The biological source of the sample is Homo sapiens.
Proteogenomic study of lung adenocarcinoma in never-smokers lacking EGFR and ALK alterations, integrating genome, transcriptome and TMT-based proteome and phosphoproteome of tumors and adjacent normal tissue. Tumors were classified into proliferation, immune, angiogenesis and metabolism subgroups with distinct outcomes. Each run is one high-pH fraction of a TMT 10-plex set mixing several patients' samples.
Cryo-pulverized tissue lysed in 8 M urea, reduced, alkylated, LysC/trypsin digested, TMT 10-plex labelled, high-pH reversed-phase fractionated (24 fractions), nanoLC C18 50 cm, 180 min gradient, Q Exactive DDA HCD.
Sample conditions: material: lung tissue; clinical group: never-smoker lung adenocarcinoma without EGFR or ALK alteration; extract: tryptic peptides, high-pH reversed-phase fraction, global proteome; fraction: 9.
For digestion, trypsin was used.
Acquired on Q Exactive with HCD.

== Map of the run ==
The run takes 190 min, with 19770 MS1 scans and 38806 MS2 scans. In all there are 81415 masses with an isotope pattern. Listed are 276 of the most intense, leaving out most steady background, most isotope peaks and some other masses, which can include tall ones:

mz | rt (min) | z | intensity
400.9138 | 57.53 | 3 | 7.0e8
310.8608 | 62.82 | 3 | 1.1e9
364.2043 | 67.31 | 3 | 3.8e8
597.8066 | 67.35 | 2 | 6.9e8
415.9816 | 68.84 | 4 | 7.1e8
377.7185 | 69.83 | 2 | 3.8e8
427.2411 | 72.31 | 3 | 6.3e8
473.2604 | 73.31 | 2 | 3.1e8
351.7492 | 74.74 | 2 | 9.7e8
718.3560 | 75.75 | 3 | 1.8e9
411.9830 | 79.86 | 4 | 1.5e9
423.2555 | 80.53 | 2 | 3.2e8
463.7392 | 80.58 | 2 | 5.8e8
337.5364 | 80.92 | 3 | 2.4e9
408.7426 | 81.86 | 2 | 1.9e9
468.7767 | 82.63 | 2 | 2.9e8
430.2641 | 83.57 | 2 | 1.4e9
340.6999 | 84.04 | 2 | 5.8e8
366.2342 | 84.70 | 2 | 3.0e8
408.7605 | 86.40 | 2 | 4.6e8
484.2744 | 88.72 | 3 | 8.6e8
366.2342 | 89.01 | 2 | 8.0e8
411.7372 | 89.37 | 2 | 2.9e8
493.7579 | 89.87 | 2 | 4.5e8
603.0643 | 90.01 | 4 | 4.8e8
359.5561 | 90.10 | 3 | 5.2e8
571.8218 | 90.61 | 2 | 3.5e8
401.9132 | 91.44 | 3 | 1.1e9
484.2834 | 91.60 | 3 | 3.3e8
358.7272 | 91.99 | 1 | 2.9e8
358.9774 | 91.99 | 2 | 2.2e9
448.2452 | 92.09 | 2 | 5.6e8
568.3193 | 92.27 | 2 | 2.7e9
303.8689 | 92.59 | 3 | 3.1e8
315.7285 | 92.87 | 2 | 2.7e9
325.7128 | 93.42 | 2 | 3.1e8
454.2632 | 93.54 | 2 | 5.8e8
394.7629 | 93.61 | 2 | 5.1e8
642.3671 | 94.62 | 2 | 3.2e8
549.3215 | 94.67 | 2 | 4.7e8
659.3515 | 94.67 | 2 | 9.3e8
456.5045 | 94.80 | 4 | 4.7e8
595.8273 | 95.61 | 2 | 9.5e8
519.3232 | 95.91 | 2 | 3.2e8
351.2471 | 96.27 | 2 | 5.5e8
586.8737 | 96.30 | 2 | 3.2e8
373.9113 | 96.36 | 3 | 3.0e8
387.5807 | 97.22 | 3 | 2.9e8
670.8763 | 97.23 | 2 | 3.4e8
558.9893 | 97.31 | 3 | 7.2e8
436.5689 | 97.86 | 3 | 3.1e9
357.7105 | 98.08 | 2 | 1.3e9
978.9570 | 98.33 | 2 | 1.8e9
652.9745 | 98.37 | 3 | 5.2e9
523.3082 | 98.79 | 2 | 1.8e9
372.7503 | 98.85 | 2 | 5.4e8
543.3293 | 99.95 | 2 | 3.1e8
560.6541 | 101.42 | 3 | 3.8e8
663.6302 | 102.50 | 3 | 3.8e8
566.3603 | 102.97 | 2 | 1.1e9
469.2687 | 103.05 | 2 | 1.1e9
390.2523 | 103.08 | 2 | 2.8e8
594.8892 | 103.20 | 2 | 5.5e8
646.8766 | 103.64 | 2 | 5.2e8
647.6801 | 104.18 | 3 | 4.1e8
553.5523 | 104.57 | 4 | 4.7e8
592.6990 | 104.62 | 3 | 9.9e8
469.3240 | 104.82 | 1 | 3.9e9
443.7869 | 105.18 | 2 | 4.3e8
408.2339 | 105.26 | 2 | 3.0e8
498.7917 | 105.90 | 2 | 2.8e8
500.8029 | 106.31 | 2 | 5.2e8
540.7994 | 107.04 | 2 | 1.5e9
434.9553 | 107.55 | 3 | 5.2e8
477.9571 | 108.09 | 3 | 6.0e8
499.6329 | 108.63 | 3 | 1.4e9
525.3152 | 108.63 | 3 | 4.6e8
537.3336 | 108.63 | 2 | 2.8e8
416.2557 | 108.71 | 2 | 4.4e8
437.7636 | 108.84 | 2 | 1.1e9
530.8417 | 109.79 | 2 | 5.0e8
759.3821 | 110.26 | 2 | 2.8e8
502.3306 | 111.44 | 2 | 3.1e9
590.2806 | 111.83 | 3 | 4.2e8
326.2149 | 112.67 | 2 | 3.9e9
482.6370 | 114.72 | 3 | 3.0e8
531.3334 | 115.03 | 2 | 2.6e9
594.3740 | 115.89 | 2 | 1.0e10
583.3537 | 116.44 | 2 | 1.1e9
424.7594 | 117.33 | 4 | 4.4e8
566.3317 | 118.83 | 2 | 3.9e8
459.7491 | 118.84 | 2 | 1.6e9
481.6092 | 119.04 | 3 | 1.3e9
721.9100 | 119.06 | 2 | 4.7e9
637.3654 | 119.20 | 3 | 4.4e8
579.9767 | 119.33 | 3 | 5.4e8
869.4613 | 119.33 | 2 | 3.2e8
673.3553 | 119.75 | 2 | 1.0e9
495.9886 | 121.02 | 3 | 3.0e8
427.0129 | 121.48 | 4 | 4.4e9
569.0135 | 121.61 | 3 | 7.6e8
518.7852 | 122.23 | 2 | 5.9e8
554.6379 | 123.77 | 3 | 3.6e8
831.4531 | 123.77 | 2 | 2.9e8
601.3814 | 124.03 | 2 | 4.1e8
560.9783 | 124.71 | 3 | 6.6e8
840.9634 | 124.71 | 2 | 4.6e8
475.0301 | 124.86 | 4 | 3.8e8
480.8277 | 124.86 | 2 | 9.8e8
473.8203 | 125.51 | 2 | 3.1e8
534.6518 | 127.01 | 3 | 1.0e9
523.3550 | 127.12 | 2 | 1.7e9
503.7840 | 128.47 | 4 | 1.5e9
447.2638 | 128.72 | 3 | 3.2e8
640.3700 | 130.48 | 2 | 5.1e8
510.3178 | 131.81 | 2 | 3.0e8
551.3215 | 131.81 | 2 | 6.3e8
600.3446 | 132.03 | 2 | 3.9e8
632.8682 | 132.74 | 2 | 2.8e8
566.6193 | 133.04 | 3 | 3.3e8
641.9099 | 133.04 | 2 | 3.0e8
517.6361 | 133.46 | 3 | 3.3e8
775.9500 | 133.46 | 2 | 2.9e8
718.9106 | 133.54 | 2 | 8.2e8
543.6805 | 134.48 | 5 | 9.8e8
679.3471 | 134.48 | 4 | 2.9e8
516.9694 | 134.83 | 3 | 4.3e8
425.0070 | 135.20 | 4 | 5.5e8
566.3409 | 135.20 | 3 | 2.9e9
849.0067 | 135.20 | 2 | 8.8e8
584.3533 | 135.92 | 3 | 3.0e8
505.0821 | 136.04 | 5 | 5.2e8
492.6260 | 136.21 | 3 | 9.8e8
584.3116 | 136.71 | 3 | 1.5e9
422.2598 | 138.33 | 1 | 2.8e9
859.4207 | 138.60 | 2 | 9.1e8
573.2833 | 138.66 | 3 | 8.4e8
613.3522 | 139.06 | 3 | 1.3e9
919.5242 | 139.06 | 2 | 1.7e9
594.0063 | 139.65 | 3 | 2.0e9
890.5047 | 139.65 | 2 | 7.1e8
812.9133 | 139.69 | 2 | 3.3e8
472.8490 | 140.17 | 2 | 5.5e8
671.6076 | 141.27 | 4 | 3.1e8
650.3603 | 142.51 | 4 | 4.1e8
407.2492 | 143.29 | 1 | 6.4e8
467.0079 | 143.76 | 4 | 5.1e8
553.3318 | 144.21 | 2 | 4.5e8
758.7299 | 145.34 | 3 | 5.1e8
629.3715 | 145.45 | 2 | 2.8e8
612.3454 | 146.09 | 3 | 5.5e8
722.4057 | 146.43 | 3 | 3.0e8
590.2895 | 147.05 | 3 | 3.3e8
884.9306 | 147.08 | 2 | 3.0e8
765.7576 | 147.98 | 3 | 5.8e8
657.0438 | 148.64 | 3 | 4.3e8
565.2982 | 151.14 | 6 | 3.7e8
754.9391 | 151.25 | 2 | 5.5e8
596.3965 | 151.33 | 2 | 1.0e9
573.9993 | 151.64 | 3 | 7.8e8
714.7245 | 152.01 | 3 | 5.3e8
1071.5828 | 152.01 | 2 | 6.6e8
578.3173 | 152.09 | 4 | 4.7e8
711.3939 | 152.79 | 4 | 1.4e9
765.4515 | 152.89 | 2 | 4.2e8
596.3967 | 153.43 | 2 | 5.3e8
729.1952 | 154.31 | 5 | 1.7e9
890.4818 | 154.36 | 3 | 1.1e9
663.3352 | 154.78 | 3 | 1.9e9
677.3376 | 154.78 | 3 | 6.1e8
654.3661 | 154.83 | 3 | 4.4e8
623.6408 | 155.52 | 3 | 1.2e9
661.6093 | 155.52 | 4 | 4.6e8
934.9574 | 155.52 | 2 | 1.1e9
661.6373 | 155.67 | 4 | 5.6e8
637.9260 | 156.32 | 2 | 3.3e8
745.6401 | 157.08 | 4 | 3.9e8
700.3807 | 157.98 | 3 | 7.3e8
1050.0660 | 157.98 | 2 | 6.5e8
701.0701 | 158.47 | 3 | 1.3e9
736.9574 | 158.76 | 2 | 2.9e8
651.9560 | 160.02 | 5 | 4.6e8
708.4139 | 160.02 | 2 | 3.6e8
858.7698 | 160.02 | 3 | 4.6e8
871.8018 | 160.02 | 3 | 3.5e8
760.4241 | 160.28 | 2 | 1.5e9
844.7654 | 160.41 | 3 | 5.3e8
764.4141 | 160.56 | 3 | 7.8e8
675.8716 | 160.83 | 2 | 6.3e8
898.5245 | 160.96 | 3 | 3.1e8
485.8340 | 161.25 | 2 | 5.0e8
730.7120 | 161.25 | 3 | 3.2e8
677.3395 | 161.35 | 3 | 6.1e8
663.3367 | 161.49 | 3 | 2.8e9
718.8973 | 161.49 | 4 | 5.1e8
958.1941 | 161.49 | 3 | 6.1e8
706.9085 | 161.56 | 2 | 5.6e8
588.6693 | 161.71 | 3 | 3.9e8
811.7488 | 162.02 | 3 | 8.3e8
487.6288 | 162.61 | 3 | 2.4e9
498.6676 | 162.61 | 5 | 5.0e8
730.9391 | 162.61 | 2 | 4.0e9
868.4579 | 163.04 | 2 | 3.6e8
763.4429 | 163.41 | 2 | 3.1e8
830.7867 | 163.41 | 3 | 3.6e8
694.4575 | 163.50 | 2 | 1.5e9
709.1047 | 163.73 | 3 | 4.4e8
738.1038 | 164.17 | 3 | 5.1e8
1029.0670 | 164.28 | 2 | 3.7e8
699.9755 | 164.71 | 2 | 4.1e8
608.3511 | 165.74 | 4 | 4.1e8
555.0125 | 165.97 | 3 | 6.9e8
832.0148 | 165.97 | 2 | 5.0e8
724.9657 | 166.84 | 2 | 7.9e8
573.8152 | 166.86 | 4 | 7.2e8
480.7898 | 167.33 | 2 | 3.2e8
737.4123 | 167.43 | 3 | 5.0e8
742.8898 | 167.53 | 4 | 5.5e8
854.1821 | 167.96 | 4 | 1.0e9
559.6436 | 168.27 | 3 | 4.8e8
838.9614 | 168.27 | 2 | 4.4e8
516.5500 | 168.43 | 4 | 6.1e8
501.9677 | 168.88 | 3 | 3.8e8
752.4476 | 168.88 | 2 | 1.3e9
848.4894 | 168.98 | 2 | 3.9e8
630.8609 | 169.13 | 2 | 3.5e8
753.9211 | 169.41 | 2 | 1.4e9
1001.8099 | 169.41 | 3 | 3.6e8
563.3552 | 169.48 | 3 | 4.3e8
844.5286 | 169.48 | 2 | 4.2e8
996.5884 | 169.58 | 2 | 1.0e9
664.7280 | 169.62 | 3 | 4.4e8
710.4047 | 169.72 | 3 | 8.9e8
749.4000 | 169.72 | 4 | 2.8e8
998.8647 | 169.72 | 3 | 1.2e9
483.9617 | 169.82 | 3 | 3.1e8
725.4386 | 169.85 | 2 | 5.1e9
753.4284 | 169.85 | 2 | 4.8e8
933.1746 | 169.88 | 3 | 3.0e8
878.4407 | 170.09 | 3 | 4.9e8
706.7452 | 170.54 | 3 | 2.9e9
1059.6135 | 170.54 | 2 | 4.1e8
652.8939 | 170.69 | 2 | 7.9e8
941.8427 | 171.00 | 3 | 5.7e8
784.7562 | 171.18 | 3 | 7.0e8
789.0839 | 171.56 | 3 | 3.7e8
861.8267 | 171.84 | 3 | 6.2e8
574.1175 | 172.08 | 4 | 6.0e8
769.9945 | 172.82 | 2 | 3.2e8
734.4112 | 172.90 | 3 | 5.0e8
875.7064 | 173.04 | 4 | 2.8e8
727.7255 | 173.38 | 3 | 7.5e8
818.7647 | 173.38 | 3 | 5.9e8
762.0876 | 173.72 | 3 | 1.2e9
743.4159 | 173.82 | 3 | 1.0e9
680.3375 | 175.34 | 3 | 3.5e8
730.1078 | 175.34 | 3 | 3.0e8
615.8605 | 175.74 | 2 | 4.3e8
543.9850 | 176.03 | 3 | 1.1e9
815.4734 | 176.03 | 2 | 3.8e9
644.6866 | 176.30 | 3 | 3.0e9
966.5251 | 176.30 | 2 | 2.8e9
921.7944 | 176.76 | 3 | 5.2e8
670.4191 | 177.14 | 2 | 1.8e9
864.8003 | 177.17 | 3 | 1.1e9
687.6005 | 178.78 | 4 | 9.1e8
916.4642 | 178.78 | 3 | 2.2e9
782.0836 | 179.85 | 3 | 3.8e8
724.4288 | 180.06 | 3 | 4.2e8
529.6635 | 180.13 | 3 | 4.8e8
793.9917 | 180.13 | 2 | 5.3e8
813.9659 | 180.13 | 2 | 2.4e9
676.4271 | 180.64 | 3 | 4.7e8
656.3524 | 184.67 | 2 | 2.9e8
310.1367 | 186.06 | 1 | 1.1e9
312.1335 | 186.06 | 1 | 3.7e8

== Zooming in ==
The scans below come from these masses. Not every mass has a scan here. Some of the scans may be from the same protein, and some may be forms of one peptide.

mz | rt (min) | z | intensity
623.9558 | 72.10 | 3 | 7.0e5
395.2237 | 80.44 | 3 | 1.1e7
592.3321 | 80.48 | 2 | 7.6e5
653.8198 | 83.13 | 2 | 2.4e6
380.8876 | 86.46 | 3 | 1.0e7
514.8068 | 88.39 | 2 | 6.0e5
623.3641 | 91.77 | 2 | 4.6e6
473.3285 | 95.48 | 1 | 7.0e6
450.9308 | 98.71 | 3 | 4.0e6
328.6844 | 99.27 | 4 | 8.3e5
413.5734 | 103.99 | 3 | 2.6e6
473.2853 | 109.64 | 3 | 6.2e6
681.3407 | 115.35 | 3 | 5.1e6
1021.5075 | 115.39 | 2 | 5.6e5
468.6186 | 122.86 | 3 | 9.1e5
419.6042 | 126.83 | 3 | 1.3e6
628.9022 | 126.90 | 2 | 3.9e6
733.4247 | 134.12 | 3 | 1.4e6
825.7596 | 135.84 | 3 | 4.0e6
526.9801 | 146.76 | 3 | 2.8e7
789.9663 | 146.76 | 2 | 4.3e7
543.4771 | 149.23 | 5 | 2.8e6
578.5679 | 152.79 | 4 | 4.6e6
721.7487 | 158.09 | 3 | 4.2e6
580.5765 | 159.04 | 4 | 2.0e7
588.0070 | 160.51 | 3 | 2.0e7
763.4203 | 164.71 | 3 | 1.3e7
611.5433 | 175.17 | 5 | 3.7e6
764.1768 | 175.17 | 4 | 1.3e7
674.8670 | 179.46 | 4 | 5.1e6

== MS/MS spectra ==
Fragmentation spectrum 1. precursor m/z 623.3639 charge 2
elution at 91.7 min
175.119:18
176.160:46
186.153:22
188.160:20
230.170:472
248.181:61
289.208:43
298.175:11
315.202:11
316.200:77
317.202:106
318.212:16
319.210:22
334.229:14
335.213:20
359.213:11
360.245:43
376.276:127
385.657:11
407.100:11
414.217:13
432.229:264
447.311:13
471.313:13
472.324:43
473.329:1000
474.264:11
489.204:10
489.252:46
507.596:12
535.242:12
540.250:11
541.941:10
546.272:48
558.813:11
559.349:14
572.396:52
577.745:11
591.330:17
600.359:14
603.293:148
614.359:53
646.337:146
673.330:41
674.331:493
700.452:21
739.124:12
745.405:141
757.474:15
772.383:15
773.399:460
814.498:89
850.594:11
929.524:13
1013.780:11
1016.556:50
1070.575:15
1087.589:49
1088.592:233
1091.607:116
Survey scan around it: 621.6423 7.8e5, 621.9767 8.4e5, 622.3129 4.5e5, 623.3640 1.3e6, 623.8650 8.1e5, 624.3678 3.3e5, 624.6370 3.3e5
Likeliest peptide: (+229.16)-SDGGGAVPK(+229.16)
P(correct): 99%
Alternative assignments: none in contention
Protein: F-actin-uncapping protein LRRC16A (CARMIL1, Q5VZK9)
Ions assigned: 230.170 intact tag; 289.208 a1; 317.202 b1; 376.276 y1; 414.217 b2-H2O; 432.229 b2; 473.329 y2; 489.252 b3; 546.272 b4; 572.396 y3; 603.293 b5; 614.359 p-H2O++; 646.337 a6; 674.331 b6; 700.452 y5; 745.405 a7; 757.474 y6; 773.399 b7; 814.498 y7; 929.524 y8

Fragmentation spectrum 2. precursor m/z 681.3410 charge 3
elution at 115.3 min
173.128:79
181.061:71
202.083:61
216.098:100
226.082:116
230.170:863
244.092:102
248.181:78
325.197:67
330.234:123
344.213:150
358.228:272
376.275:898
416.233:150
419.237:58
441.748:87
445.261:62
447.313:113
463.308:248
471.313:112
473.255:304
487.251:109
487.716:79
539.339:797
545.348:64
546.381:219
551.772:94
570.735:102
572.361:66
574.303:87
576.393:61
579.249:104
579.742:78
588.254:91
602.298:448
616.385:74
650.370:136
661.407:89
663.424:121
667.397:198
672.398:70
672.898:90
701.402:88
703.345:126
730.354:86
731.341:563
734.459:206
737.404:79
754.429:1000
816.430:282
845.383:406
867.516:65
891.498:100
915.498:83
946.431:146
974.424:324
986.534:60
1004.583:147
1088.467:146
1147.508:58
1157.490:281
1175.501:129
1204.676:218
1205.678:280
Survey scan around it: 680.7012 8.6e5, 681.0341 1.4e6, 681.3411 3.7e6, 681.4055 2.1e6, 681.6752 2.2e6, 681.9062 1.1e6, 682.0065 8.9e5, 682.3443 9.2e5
Likeliest peptide: (+229.16)-NEEENENSISQYK(+229.16)
P(correct): 99%
Alternative assignments: none in contention
Protein: Small ribosomal subunit protein mS35 (MRPS35, P82673)
Ions assigned: 202.083 internal-NS; 216.098 internal-SQ; 226.082 internal-EN-H2O; 230.170 intact tag; 244.092 internal-EN; 344.213 b1; 376.275 y1; 445.261 a2; 473.255 b2; 539.339 y2; 574.303 a3; 602.298 b3; 650.370 y3-NH3; 667.397 y3; 703.345 a4; 731.341 b4; 737.404 y4-NH3; 754.429 y4; 845.383 b5; 867.516 y5; 946.431 a6; 974.424 b6; 1088.467 b7; 1147.508 a8; 1157.490 b8-H2O; 1175.501 b8

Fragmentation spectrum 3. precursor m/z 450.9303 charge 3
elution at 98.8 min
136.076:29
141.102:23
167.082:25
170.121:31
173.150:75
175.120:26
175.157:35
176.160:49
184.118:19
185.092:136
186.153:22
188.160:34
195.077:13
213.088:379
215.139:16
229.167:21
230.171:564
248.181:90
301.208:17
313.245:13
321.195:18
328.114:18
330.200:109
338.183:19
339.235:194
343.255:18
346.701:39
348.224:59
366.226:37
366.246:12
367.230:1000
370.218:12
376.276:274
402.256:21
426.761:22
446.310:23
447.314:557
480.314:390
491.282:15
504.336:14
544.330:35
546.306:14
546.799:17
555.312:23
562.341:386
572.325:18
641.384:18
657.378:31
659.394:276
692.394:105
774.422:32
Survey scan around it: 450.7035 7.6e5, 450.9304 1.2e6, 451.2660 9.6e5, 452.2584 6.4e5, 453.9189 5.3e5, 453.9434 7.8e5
Likeliest peptide: (+229.16)-HIPNM(+15.99)HK(+229.16)
P(correct): 85%
Alternative assignments: other (prob. 15%)
Protein: FERM domain-containing protein 6 (FRMD6, Q96NE9)
Ions assigned: 184.118 b1++; 230.171 intact tag; 339.235 a1; 367.230 b1; 376.276 y1; 480.314 b2

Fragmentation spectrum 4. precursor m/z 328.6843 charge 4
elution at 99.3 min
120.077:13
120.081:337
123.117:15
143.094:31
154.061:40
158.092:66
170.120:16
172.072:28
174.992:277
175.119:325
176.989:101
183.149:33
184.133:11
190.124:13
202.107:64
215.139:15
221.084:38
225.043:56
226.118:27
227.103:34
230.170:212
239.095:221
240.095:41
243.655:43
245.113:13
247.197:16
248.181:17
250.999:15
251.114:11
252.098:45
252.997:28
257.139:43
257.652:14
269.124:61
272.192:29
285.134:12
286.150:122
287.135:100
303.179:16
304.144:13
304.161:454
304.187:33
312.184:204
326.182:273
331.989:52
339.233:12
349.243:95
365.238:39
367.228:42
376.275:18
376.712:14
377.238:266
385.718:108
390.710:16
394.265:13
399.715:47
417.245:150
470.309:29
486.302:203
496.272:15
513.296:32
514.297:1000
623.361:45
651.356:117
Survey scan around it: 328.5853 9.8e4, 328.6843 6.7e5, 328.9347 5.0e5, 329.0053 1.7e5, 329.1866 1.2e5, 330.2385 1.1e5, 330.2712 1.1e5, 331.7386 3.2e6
Likeliest peptide: (+229.16)-FHHFPIER
P(correct): 99%
Alternative assignments: none in contention
Protein: Tyrosine-protein kinase ZAP-70 (ZAP70, P43403)
Ions assigned: 120.081 F immonium; 158.092 y1-NH3; 175.119 y1; 230.170 intact tag; 257.139 internal-HF-CO; 257.652 b2++; 285.134 internal-HF; 286.150 y2-H2O; 287.135 y2-NH3; 304.161 y2; 326.182 b3++; 349.243 a1; 377.238 b1; 390.710 b4-H2O++; 399.715 b4++; 417.245 y3; 486.302 a2; 514.297 b2; 623.361 a3; 651.356 b3

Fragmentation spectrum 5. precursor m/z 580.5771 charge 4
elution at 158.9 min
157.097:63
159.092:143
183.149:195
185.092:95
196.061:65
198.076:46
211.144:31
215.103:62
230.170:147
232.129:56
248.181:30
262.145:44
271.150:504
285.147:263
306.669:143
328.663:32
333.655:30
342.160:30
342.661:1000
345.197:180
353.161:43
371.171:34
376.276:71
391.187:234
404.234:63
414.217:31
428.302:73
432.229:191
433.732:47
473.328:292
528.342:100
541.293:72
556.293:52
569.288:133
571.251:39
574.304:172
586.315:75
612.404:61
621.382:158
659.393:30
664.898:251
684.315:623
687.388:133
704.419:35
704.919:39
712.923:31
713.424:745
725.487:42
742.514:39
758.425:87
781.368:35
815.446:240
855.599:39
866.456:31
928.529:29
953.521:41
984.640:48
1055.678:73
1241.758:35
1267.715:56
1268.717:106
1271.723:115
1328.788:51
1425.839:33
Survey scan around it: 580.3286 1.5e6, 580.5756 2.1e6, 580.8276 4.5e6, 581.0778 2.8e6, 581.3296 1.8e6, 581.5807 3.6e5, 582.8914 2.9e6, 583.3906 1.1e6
Likeliest peptide: (+229.16)-DSHDPLPSWAELLRPK(+229.16)
P(correct): 99%
Alternative assignments: none in contention
Protein: Pre-B-cell leukemia transcription factor-interacting protein 1 (PBXIP1, Q96AQ6)
Ions assigned: 157.097 internal-PS-CO; 159.092 W immonium; 183.149 internal-PL-CO; 185.092 internal-PS; 211.144 internal-PL; 230.170 intact tag; 285.147 b3++; 333.655 b4-H2O++; 342.661 b4++; 345.197 b1; 353.161 internal-PSW-H2O; 371.171 internal-PSW; 376.276 y1; 391.187 b5++; 404.234 a2; 414.217 b2-H2O; 428.302 y5++; 432.229 b2; 473.328 y2; 528.342 y7++; 541.293 a3; 569.288 b3; 571.251 internal-PSWAE; 612.404 y3-NH3; 621.382 y8++; 664.898 y9++; 684.315 b4; 704.419 y10-H2O++; 704.919 y10-H2O++ isotope; 713.424 y10++; 725.487 y4-NH3; 742.514 y4; 781.368 b5; 855.599 y5; 984.640 y6; 1055.678 y7; 1241.758 y8; 1328.788 y9; 1425.839 y10

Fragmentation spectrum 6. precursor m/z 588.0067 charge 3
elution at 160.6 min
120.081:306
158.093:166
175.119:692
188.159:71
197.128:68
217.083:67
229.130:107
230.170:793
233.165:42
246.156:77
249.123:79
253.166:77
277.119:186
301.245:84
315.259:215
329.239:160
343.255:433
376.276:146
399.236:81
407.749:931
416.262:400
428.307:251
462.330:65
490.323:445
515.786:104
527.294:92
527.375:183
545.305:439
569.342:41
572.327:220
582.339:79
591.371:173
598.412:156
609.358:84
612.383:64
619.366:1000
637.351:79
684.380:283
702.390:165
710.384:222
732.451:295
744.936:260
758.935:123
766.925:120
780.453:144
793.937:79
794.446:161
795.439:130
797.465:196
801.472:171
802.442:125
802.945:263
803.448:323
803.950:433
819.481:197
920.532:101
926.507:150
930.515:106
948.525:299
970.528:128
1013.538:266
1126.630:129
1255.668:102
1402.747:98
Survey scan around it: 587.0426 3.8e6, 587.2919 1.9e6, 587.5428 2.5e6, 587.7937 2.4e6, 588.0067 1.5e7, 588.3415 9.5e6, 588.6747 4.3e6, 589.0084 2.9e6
Likeliest peptide: (+229.16)-LFELSELREGLAR
P(correct): 99%
Alternative assignments: none in contention
Protein: Homer protein homolog 3 (HOMER3, Q9NSC5)
Ions assigned: 120.081 F immonium; 158.093 y1-NH3; 175.119 y1; 217.083 internal-SE; 229.130 y2-NH3; 230.170 intact tag; 246.156 y2; 249.123 internal-FE-CO; 277.119 internal-FE; 315.259 a1; 343.255 b1; 399.236 y4-NH3; 407.749 y7++; 416.262 y4; 462.330 a2; 490.323 b2; 515.786 y9++; 527.294 y5-H2O; 545.305 y5; 572.327 y10++; 591.371 a3; 609.358 b8++; 619.366 b3; 684.380 y6-NH3; 702.390 b10++; 710.384 y12++; 732.451 b4; 758.935 b11++; 794.446 b12++; 797.465 y7-NH3; 801.472 b5-H2O; 819.481 b5; 920.532 a6; 926.507 y8-NH3; 930.515 b6-H2O; 948.525 b6; 1013.538 y9-NH3; 1126.630 y10-NH3; 1255.668 y11-NH3

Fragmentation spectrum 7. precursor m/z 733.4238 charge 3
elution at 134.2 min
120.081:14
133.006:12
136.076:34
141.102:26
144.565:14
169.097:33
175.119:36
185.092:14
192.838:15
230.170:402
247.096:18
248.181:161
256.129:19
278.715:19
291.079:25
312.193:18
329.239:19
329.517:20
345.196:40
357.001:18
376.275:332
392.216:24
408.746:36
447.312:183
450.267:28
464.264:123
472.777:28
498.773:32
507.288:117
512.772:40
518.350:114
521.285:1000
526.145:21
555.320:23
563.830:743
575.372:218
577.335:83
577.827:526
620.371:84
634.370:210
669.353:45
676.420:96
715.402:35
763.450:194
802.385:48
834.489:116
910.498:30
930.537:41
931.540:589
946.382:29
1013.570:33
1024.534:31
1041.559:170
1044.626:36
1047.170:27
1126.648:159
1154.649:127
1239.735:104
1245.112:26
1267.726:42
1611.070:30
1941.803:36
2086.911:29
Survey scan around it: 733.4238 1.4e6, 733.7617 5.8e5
Likeliest peptide: (+229.16)-DGRGALQNIIPASTGAAK(+229.16)
P(correct): 99%
Alternative assignments: none in contention
Protein: Glyceraldehyde-3-phosphate dehydrogenase (GAPDH, P04406)
Ions assigned: 141.102 internal-PA-CO; 169.097 internal-PA; 230.170 intact tag; 256.129 internal-PAS; 345.196 b1; 376.275 y1; 408.746 y7-H2O++; 447.312 y2; 464.264 b7++; 512.772 b8-NH3++; 518.350 y3; 521.285 b8++; 575.372 y4; 577.827 b9++; 634.370 b10++; 669.353 b5-NH3; 676.420 y5; 763.450 y6; 834.489 y7; 910.498 b7-NH3; 931.540 y8; 1013.570 a8; 1024.534 b8-NH3; 1041.559 b8; 1044.626 y9; 1126.648 a9; 1154.649 b9; 1239.735 a10; 1267.726 b10

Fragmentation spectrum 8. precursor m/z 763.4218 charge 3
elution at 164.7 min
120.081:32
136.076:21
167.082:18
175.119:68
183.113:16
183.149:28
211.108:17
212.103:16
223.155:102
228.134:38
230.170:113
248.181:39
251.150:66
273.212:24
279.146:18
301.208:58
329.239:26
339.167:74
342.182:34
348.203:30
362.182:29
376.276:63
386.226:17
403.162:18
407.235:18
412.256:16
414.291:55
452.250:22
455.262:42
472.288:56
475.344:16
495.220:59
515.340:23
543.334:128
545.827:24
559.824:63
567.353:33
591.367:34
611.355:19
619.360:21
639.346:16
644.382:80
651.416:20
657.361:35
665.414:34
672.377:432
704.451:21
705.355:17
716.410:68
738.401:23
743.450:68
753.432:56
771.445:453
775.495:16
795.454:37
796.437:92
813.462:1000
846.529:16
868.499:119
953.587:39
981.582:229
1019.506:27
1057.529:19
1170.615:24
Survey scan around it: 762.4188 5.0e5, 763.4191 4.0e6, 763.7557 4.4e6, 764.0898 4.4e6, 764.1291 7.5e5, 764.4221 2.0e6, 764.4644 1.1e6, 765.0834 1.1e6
Likeliest peptide: (+229.16)-ALEEVPIHIEDPPFPSLR
P(correct): 99%
Alternative assignments: none in contention
Protein: F-actin-uncapping protein LRRC16A (CARMIL1, Q5VZK9)
Ions assigned: 120.081 F immonium; 175.119 y1; 223.155 internal-IH-CO; 228.134 y4-NH3++; 230.170 intact tag; 251.150 internal-IH; 273.212 a1; 301.208 b1; 342.182 internal-PPF; 348.203 internal-PIH; 407.235 y7++; 414.291 b2; 455.262 y4-NH3; 472.288 y4; 495.220 internal-HIED; 515.340 a3; 543.334 b3; 559.824 b8++; 619.360 y5; 639.346 internal-PPFPSL; 644.382 a4; 672.377 b4; 705.355 internal-PIHIED; 716.410 y6; 738.401 b11++; 743.450 a5; 753.432 b5-H2O; 771.445 b5; 795.454 y7-H2O; 796.437 y7-NH3; 813.462 y7; 868.499 b6; 953.587 a7; 981.582 b7; 1057.529 y9; 1170.615 y10

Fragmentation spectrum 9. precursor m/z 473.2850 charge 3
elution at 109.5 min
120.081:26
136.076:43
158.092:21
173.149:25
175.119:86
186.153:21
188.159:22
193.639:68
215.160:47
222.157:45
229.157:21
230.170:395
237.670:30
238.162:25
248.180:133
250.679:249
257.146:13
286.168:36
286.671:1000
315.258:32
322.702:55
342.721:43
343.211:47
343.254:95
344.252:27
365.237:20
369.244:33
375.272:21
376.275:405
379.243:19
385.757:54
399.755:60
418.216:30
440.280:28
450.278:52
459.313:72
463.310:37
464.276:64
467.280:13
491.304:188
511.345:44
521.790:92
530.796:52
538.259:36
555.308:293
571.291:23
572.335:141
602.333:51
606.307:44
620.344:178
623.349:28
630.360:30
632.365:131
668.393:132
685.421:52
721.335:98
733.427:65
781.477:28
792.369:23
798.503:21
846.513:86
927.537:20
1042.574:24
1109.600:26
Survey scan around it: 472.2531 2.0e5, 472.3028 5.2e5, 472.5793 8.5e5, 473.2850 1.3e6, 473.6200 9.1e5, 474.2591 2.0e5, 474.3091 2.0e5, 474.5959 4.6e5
Likeliest peptide: (+229.16)-RADILEDK(+229.16)
P(correct): 99%
Alternative assignments: none in contention
Protein: Heterogeneous nuclear ribonucleoprotein M (HNRNPM, P52272)
Ions assigned: 193.639 b1++; 229.157 b2++; 230.170 intact tag; 286.671 b3++; 343.211 b4++; 376.275 y1; 399.755 b5++; 440.280 b2-NH3; 464.276 b6++; 467.280 p-H2O+++; 491.304 y2; 521.790 b7++; 555.308 b3-NH3; 572.335 b3; 602.333 y3-H2O; 620.344 y3; 668.393 b4-NH3; 685.421 b4; 733.427 y4; 781.477 b5-NH3; 798.503 b5; 846.513 y5; 927.537 b6; 1042.574 b7

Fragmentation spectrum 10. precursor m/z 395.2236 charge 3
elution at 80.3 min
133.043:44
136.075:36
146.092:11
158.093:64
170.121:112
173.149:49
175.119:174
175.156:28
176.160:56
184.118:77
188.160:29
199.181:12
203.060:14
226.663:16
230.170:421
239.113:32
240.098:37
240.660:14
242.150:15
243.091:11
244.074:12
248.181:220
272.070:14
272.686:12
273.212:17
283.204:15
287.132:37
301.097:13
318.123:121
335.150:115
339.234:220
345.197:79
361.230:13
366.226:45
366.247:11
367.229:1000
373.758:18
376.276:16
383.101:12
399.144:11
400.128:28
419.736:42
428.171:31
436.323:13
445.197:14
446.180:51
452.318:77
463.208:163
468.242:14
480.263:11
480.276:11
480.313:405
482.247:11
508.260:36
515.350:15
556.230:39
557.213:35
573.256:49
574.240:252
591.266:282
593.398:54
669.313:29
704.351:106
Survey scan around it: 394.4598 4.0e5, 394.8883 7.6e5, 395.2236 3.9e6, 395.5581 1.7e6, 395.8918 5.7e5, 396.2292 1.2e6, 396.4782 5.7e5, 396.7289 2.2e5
Likeliest peptide: (+229.16)-HLLQQC(+57.02)R
P(correct): 99%
Alternative assignments: none in contention
Protein: Serine/threonine-protein phosphatase 6 regulatory subunit 1 (PPP6R1, Q9UPN7)
Ions assigned: 133.043 C(cam) immonium; 158.093 y1-NH3; 175.119 y1; 184.118 b1++; 230.170 intact tag; 240.660 b2++; 242.150 internal-LQ; 318.123 y2-NH3; 335.150 y2; 339.234 a1; 361.230 b4++; 367.229 b1; 445.197 y3-H2O; 446.180 y3-NH3; 452.318 a2; 463.208 y3; 480.313 b2; 573.256 y4-H2O; 574.240 y4-NH3; 591.266 y4; 593.398 b3; 704.351 y5

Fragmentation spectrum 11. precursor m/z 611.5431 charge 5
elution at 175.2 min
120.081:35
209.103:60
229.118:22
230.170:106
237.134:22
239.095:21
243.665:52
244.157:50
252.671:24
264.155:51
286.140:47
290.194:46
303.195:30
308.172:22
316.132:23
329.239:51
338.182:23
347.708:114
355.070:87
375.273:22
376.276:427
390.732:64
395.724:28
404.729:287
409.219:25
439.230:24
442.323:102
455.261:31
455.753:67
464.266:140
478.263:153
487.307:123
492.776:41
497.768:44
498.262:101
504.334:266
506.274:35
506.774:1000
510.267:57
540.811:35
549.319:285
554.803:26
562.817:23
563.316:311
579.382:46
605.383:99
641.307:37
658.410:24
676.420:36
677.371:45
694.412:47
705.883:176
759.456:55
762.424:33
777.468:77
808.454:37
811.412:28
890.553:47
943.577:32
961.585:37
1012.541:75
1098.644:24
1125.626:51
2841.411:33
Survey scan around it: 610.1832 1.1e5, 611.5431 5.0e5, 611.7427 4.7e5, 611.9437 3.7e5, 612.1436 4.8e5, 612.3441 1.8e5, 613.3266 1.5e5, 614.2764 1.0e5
Likeliest peptide: (+229.16)-VIHDNFGIVEGLMTTVHAITATQK(+229.16)
P(correct): 99%
Alternative assignments: none in contention
Protein: Glyceraldehyde-3-phosphate dehydrogenase (GAPDH, P04406)
Ions assigned: 120.081 F immonium; 209.103 internal-HA; 229.118 internal-VE; 230.170 intact tag; 237.134 internal-VH; 244.157 y2-NH3++; 252.671 y2++; 286.140 internal-VEG; 290.194 b3++; 303.195 y3++; 308.172 internal-VHA; 329.239 b1; 338.182 internal-TVH; 347.708 b4++; 376.276 y1; 395.724 b5-H2O++; 404.729 b5++; 409.219 internal-TVHA; 439.230 internal-TTVH; 442.323 b2; 478.263 b6++; 487.307 y2-NH3; 497.768 b7-H2O++; 498.262 b7-NH3++; 504.334 y2; 506.774 b7++; 554.803 b8-NH3++; 563.316 b8++; 579.382 b3; 605.383 y3; 658.410 y4-H2O; 676.420 y4; 677.371 b10++; 694.412 b4; 705.883 b11++; 759.456 y5-H2O; 762.424 b12++; 777.468 y5; 808.454 b5; 890.553 y6; 943.577 y7-H2O; 961.585 y7; 1012.541 b7; 1098.644 y8; 1125.626 b8

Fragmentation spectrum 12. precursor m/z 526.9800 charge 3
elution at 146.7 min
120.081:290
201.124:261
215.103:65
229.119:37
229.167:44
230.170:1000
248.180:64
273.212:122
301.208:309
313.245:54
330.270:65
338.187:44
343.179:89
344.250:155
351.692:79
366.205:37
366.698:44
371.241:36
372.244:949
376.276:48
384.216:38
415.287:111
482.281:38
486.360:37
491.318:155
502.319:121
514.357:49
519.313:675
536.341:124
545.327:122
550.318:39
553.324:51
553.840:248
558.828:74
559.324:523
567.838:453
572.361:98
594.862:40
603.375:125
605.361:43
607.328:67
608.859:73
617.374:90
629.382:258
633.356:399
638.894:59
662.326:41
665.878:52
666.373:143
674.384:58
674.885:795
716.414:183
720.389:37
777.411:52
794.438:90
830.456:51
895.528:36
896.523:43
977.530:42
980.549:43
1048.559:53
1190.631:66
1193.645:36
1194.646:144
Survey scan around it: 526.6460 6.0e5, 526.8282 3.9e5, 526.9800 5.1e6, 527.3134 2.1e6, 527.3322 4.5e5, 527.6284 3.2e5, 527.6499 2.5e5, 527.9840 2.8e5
Likeliest peptide: (+229.16)-AAFNSGK(+229.16)VDIV
P(correct): 99%
Alternative assignments: none in contention
Protein: Glyceraldehyde-3-phosphate dehydrogenase (GAPDH, P04406)
Ions assigned: 120.081 F immonium; 201.124 internal-DI-CO; 215.103 internal-VD; 229.119 internal-DI; 230.170 intact tag; 273.212 a1; 301.208 b1; 344.250 a2; 372.244 b2; 415.287 internal-GK(+229.16); 491.318 a3; 502.319 internal-SGK(+229.16); 514.357 internal-GK(+229.16)V; 519.313 b3; 558.828 b7-H2O++; 559.324 b7-NH3++; 567.838 b7++; 572.361 internal-K(+229.16)VD; 605.361 a4; 608.859 b8-NH3++; 617.374 b8++; 629.382 internal-GK(+229.16)VD; 633.356 b4; 665.878 b9-H2O++; 666.373 b9-NH3++; 674.885 b9++; 720.389 b5; 777.411 b6

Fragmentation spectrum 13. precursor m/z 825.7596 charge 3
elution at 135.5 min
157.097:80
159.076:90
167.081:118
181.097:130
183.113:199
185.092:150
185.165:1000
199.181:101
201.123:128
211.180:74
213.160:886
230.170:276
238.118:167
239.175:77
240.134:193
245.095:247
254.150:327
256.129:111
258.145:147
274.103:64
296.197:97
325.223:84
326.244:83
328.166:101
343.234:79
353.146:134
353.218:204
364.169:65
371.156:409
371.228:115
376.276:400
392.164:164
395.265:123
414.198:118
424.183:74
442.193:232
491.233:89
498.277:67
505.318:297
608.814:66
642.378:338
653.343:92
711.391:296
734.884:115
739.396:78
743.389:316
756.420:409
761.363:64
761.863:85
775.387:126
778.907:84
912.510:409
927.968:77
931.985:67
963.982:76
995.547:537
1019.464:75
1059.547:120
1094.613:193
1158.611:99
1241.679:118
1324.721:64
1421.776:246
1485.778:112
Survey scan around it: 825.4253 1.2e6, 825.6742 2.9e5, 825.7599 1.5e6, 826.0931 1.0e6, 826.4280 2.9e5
Likeliest peptide: (+229.16)-ISAPSADAPMFVM(+15.99)GVNHEK(+229.16)
P(correct): 90%
Alternative assignments: none in contention
Protein: Glyceraldehyde-3-phosphate dehydrogenase (GAPDH, P04406)
Ions assigned: 230.170 intact tag; 376.276 y1; 505.318 y2; 642.378 y3; 653.343 y9++; 739.396 y4-NH3; 756.420 y4; 912.510 y6; 995.547 y7-CH4SO; 1059.547 y7; 1094.613 y8-CH4SO; 1158.611 y8; 1241.679 y9-CH4SO

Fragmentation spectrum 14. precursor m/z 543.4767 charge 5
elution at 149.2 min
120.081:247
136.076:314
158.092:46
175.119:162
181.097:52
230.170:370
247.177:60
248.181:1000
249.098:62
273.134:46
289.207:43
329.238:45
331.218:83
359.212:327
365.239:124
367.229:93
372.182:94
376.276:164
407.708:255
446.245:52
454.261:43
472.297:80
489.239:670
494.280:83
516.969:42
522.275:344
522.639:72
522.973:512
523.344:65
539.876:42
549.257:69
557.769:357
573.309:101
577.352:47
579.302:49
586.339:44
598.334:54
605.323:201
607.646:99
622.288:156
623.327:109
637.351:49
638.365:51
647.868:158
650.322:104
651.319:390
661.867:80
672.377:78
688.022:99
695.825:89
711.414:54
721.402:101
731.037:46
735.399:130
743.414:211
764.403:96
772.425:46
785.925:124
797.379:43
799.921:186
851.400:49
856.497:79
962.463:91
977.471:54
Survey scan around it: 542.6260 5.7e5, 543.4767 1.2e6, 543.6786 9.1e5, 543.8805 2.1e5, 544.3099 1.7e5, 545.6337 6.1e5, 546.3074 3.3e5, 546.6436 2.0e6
Likeliest peptide: unknown

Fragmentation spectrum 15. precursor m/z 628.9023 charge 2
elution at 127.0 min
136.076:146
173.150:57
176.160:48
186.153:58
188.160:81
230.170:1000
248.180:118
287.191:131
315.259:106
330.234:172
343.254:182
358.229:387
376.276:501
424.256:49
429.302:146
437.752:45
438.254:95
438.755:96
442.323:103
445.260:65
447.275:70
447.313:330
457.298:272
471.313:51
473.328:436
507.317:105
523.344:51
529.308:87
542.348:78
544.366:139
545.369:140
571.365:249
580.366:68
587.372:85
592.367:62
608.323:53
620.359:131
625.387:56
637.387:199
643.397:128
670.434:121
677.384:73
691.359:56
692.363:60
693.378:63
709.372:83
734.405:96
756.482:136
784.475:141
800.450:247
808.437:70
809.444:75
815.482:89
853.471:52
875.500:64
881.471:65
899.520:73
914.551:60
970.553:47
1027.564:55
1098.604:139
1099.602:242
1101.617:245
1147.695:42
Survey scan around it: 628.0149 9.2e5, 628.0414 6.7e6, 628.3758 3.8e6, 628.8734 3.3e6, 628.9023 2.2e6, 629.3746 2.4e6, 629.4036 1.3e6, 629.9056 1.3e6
Likeliest peptide: (+229.16)-LVEVNPK(+229.16)
P(correct): 99%
Alternative assignments: none in contention
Protein: Plastin-2 (LCP1, P13796) (or a close relative)
Ions assigned: 230.170 intact tag; 315.259 a1; 343.254 b1; 376.276 y1; 442.323 b2; 473.328 y2; 571.365 b3; 587.372 y3; 670.434 b4; 756.482 a5; 784.475 b5; 815.482 y5; 914.551 y6

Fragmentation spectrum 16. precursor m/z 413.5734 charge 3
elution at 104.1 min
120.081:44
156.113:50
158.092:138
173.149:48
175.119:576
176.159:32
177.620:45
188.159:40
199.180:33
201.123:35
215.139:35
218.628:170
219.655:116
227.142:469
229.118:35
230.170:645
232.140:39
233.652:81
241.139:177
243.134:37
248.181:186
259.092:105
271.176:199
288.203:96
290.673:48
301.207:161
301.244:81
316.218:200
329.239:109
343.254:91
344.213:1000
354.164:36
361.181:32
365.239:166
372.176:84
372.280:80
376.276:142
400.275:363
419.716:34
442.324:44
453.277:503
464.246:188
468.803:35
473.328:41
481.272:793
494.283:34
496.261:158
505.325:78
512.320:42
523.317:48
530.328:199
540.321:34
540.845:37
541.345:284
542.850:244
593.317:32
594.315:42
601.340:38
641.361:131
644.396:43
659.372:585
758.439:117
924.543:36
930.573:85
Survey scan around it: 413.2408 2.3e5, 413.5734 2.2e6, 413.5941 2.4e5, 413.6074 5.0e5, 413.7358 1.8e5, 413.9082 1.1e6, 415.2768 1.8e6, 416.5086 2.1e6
Likeliest peptide: (+229.16)-NHVEELLR
P(correct): 99%
Alternative assignments: none in contention
Protein: Mitogen-activated protein kinase kinase kinase 6 (MAP3K6, O95382)
Ions assigned: 158.092 y1-NH3; 175.119 y1; 201.123 internal-VE-CO; 215.139 internal-EL-CO; 229.118 internal-VE; 230.170 intact tag; 241.139 b2++; 243.134 internal-EL; 259.092 internal-EE; 271.176 y2-NH3; 288.203 y2; 290.673 b3++; 316.218 a1; 344.213 b1; 354.164 internal-EEL-H2O; 372.176 internal-EEL; 419.716 b5++; 453.277 a2; 464.246 b2-NH3; 481.272 b2; 512.320 y4-H2O; 530.328 y4; 641.361 y5-H2O; 659.372 y5; 758.439 y6

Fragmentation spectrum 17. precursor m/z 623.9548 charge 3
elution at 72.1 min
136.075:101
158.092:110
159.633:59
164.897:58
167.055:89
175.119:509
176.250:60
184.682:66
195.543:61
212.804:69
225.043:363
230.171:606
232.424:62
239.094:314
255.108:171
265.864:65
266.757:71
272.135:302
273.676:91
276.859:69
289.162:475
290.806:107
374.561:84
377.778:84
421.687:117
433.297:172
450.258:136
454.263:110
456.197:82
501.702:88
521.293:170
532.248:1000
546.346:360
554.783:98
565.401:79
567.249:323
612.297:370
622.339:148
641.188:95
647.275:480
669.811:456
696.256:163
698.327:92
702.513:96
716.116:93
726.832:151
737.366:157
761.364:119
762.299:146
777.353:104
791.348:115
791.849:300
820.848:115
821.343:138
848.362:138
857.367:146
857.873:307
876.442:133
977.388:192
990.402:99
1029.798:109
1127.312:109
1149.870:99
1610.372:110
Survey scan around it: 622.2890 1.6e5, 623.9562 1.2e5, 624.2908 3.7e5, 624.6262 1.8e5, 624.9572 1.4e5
Likeliest peptide: (+229.16)-YGATDRSQDDGGENR
P(correct): 99%
Alternative assignments: none in contention
Protein: Isoform 5 of RNA-binding protein 10 (RBM10, P98175-5) (or a close relative)
Ions assigned: 136.075 Y immonium; 158.092 y1-NH3; 175.119 y1; 230.171 intact tag; 272.135 y2-NH3; 289.162 y2; 450.258 b2; 521.293 b3; 532.248 y5; 554.783 b8++; 567.249 y10++; 612.297 b9++; 622.339 b4; 647.275 y6; 669.811 b10++; 698.327 b11++; 726.832 b12++; 737.366 b5; 762.299 y7; 791.348 b13++; 876.442 b6-NH3; 977.388 y9

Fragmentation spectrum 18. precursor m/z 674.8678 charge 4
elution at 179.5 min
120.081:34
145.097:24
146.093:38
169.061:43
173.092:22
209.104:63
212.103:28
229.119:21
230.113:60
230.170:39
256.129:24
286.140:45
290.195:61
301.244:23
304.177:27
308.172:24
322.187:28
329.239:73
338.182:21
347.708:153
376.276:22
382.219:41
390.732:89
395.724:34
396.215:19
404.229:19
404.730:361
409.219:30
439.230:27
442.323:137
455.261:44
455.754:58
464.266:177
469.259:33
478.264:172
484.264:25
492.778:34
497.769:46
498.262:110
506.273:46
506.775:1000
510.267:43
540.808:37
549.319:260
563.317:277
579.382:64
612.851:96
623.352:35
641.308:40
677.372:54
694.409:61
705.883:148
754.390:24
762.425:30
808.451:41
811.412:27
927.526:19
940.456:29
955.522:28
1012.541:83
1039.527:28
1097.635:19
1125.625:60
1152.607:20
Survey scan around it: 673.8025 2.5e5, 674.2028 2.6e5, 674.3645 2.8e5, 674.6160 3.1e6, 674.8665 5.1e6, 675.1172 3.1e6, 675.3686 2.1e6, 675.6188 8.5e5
Relative to scan 11, the neutral mass is about 357.24 Da lighter. The peaks in common include that scan's b6++, b7, b7++, b8, b8++, b10++, b11++ and b12++.
Likeliest peptide: (+229.16)-VIHDNFGIVEGLMTTVHAITATQ
P(correct): 90%
Alternative assignments: none in contention
Protein: Glyceraldehyde-3-phosphate dehydrogenase (GAPDH, P04406)
Ions assigned: 120.081 F immonium; 145.097 internal-TA-CO; 173.092 internal-TA; 209.104 internal-HA; 229.119 internal-VE; 230.113 y2-H2O; 230.170 intact tag; 286.140 internal-VEG; 290.195 b3++; 301.244 a1; 308.172 internal-VHA; 322.187 internal-HAI; 329.239 b1; 338.182 internal-TVH; 347.708 b4++; 395.724 b5-H2O++; 396.215 b5-NH3++; 404.730 b5++; 409.219 internal-TVHA; 439.230 internal-TTVH; 442.323 b2; 469.259 b6-H2O++; 478.264 b6++; 497.769 b7-H2O++; 498.262 b7-NH3++; 506.775 b7++; 563.317 b8++; 579.382 b3; 612.851 b9++; 677.372 b10++; 694.409 b4; 705.883 b11++; 762.425 b12++; 808.451 b5; 927.526 a6; 955.522 b6; 1012.541 b7; 1097.635 a8; 1125.625 b8

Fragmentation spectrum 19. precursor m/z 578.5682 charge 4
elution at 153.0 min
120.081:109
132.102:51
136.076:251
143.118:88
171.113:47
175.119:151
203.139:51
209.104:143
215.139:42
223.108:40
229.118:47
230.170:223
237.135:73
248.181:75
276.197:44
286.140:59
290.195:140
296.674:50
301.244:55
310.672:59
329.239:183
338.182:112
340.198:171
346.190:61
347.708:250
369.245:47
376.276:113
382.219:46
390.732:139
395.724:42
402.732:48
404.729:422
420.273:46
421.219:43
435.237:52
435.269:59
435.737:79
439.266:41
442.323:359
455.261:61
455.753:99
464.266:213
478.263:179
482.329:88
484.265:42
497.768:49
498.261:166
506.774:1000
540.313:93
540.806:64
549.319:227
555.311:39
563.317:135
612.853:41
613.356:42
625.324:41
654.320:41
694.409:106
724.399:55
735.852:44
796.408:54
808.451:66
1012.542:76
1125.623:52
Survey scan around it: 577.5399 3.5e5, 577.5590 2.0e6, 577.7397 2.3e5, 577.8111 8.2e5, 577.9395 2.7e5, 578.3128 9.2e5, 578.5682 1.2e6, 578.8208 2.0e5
Compared with scan 18, the neutral mass is about 385.20 Da lighter. Recurring here: scan 18's b5, b5++, b6++, b7, b7++, b8, b8++ and b9++.
Likeliest peptide: (+229.16)-VIHDNFGIVEGLM(+15.99)TTVHAI
P(correct): 90%
Alternative assignments: none in contention
Protein: Glyceraldehyde-3-phosphate dehydrogenase (GAPDH, P04406)
Ions assigned: 120.081 F immonium; 132.102 y1; 143.118 internal-GI-CO; 171.113 internal-GI; 203.139 y2; 209.104 internal-HA; 229.118 internal-VE; 230.170 intact tag; 237.135 internal-VH; 286.140 internal-VEG; 290.195 b3++; 301.244 a1; 329.239 b1; 338.182 internal-TVH; 340.198 y3; 347.708 b4++; 395.724 b5-H2O++; 404.729 b5++; 439.266 y4; 442.323 b2; 478.263 b6++; 497.768 b7-H2O++; 498.261 b7-NH3++; 506.774 b7++; 540.313 y5; 563.317 b8++; 612.853 b9++; 613.356 b9++ isotope; 694.409 b4; 724.399 y7-CH4SO; 808.451 b5; 1012.542 b7; 1125.623 b8

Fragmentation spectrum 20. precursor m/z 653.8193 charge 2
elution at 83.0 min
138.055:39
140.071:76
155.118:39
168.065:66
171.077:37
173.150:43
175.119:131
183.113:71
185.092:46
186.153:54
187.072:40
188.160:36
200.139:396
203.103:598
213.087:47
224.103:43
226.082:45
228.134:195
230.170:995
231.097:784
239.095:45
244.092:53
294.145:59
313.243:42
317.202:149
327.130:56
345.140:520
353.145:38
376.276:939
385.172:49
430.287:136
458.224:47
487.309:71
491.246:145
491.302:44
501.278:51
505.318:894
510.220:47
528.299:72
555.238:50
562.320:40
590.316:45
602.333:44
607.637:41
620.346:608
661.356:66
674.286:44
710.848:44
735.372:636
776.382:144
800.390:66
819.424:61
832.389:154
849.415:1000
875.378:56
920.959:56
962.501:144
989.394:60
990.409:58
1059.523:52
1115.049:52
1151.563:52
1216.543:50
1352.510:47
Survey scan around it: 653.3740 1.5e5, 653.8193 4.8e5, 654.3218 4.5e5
Likeliest peptide: TENLNDDEK(+229.16)
P(correct): 99%
Alternative assignments: none in contention
Protein: Plastin-2 (LCP1, P13796)
Ions assigned: 200.139 internal-NL-CO; 203.103 a2; 213.087 b2-H2O; 226.082 internal-EN-H2O; 228.134 internal-NL; 230.170 intact tag; 231.097 b2; 244.092 internal-EN; 327.130 b3-H2O; 345.140 b3; 376.276 y1; 458.224 b4; 487.309 y2-H2O; 505.318 y2; 555.238 b5-NH3; 602.333 y3-H2O; 620.346 y3; 735.372 y4; 832.389 y5-NH3; 849.415 y5; 962.501 y6; 1059.523 y7-NH3

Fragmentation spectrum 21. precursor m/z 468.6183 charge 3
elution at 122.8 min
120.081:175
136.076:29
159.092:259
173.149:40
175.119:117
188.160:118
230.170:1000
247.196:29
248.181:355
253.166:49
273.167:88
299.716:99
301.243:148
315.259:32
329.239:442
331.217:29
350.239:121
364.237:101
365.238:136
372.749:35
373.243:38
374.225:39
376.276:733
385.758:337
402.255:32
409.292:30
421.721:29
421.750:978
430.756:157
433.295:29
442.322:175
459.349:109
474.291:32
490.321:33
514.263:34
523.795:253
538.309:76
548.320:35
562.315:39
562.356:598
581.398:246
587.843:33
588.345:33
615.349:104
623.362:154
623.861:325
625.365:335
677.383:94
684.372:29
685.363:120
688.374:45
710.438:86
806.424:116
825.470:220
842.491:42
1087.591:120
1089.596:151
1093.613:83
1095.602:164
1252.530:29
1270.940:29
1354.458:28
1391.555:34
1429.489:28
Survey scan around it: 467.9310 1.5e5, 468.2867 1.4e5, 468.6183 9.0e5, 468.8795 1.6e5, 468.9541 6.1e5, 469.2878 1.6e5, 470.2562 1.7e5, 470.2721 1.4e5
Likeliest peptide: (+229.16)-VLREDWK(+229.16)
P(correct): 99%
Alternative assignments: none in contention
Protein: Kinesin-associated protein 3 (KIFAP3, Q92845)
Ions assigned: 159.092 W immonium; 230.170 intact tag; 273.167 y2-NH3++; 299.716 b3++; 301.243 a1; 329.239 b1; 364.237 b4++; 376.276 y1; 421.750 b5++; 442.322 b2; 514.263 internal-LRED; 538.309 y6++; 562.356 y2; 581.398 b3-NH3; 677.383 y3; 710.438 b4-NH3; 806.424 y4; 825.470 b5-NH3; 842.491 b5

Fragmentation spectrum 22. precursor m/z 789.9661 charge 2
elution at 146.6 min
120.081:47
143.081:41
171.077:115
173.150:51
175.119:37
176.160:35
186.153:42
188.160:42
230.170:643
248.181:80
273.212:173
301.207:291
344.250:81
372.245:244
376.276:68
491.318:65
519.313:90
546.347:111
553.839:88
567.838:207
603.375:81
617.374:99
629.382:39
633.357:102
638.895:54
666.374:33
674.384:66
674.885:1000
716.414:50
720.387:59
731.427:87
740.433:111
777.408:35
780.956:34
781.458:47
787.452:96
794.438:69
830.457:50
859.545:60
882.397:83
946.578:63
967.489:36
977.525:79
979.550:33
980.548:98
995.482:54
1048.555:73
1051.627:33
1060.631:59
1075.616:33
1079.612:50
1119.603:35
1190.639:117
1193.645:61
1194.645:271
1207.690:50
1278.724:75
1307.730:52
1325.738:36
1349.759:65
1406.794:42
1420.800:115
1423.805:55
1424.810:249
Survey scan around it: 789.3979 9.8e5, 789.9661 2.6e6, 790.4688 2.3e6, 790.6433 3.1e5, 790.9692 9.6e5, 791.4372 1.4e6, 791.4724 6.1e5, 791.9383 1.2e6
The same neutral mass as scan 12, at another charge and at about the same time. Recurring here: that scan's b2, b3, b4, b5, b6, b7++, b8++ and b9++.
Likeliest peptide: (+229.16)-AAFNSGK(+229.16)VDIV
P(correct): 99%
Alternative assignments: none in contention
Protein: Glyceraldehyde-3-phosphate dehydrogenase (GAPDH, P04406)
Ions assigned: 120.081 F immonium; 230.170 intact tag; 273.212 a1; 301.207 b1; 344.250 a2; 372.245 b2; 491.318 a3; 519.313 b3; 567.838 b7++; 617.374 b8++; 629.382 internal-GK(+229.16)VD; 633.357 b4; 666.374 b9-NH3++; 674.885 b9++; 720.387 b5; 731.427 b10++; 777.408 b6; 780.956 p-H2O++; 781.458 p-NH3++; 859.545 y6; 946.578 y7; 1207.690 y9; 1278.724 y10

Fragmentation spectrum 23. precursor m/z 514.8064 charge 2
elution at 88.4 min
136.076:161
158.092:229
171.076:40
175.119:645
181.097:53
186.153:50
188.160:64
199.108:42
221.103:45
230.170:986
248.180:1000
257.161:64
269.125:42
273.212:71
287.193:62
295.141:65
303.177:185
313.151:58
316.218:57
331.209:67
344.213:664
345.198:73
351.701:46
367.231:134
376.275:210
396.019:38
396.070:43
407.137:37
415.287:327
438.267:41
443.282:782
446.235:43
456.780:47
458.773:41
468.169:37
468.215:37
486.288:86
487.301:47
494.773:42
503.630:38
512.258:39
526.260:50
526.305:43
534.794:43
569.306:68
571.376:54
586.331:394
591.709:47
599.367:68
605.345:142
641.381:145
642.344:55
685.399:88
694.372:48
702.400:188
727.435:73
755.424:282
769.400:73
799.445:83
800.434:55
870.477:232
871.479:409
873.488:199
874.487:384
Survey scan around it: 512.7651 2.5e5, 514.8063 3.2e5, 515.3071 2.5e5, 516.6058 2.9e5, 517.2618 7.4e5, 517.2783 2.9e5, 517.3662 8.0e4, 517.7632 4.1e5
Likeliest peptide: (+229.16)-NVPTNVR
P(correct): 90%
Alternative assignments: none in contention
Protein: Ankyrin repeat and KH domain-containing protein 1 (ANKHD1, Q8IWZ3)
Ions assigned: 158.092 y1-NH3; 175.119 y1; 230.170 intact tag; 257.161 y2-NH3; 295.141 internal-PTN-H2O; 313.151 internal-PTN; 316.218 a1; 344.213 b1; 415.287 a2; 443.282 b2; 569.306 y5-NH3; 586.331 y5; 641.381 b4; 685.399 y6; 727.435 a5; 755.424 b5

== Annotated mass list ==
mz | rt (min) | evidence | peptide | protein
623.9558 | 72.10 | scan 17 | (+229.16)-YGATDRSQDDGGENR | RBM10 (or a close relative)
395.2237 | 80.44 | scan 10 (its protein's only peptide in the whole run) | (+229.16)-HLLQQC(+57.02)R | PPP6R1 (rests on one peptide)
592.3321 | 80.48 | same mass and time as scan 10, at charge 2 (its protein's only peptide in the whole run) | (+229.16)-HLLQQC(+57.02)R | PPP6R1 (rests on one peptide)
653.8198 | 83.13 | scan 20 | TENLNDDEK(+229.16) | LCP1
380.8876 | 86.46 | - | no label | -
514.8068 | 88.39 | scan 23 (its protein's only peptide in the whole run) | (+229.16)-NVPTNVR | ANKHD1 (rests on one peptide)
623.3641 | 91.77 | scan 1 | (+229.16)-SDGGGAVPK(+229.16) | CARMIL1
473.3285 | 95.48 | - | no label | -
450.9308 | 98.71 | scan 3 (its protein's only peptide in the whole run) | (+229.16)-HIPNM(+15.99)HK(+229.16) | FRMD6 (rests on one peptide)
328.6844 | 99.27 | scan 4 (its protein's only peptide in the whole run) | (+229.16)-FHHFPIER | ZAP70 (rests on one peptide)
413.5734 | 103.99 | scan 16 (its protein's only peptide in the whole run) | (+229.16)-NHVEELLR | MAP3K6 (rests on one peptide)
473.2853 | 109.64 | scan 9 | (+229.16)-RADILEDK(+229.16) | HNRNPM
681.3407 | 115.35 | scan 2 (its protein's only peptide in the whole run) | (+229.16)-NEEENENSISQYK(+229.16) | MRPS35 (rests on one peptide)
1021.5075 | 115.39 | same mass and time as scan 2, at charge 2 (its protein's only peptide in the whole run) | (+229.16)-NEEENENSISQYK(+229.16) | MRPS35 (rests on one peptide)
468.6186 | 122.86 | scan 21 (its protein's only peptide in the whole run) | (+229.16)-VLREDWK(+229.16) | KIFAP3 (rests on one peptide)
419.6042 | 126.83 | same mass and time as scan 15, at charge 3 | (+229.16)-LVEVNPK(+229.16) | LCP1 (or a close relative)
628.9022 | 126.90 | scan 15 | (+229.16)-LVEVNPK(+229.16) | LCP1 (or a close relative)
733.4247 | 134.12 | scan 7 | (+229.16)-DGRGALQNIIPASTGAAK(+229.16) | GAPDH
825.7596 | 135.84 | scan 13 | (+229.16)-ISAPSADAPMFVM(+15.99)GVNHEK(+229.16) | GAPDH
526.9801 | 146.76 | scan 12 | (+229.16)-AAFNSGK(+229.16)VDIV | GAPDH
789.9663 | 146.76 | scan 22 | (+229.16)-AAFNSGK(+229.16)VDIV | GAPDH
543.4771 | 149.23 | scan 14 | no label | -
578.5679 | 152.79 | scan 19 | (+229.16)-VIHDNFGIVEGLM(+15.99)TTVHAI | GAPDH
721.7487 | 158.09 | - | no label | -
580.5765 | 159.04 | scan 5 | (+229.16)-DSHDPLPSWAELLRPK(+229.16) | PBXIP1
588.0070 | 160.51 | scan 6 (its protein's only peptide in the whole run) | (+229.16)-LFELSELREGLAR | HOMER3 (rests on one peptide)
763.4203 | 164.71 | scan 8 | (+229.16)-ALEEVPIHIEDPPFPSLR | CARMIL1
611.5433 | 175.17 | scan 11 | (+229.16)-VIHDNFGIVEGLMTTVHAITATQK(+229.16) | GAPDH
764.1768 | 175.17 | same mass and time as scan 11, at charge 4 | (+229.16)-VIHDNFGIVEGLMTTVHAITATQK(+229.16) | GAPDH
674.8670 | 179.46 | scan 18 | (+229.16)-VIHDNFGIVEGLMTTVHAITATQ | GAPDH

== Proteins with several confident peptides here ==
- Scans 1 and 8: 2 peptides of F-actin-uncapping protein LRRC16A (CARMIL1, Q5VZK9). These scans cover residues 945-962 and 1206-1214 of its 1371 residues.
- Scans 7, 11, 12, 13, 18, 19 and 22: 6 peptides of Glyceraldehyde-3-phosphate dehydrogenase (GAPDH, P04406). These scans cover residues 21-31, 121-139, 163-186 and 198-215 of its 335 residues.
- Scans 15 and 20: 2 peptides of Plastin-2 (LCP1, P13796). These scans cover residues 571-579 and 604-610 of its 627 residues. 1 of the peptides could also come from a close relative.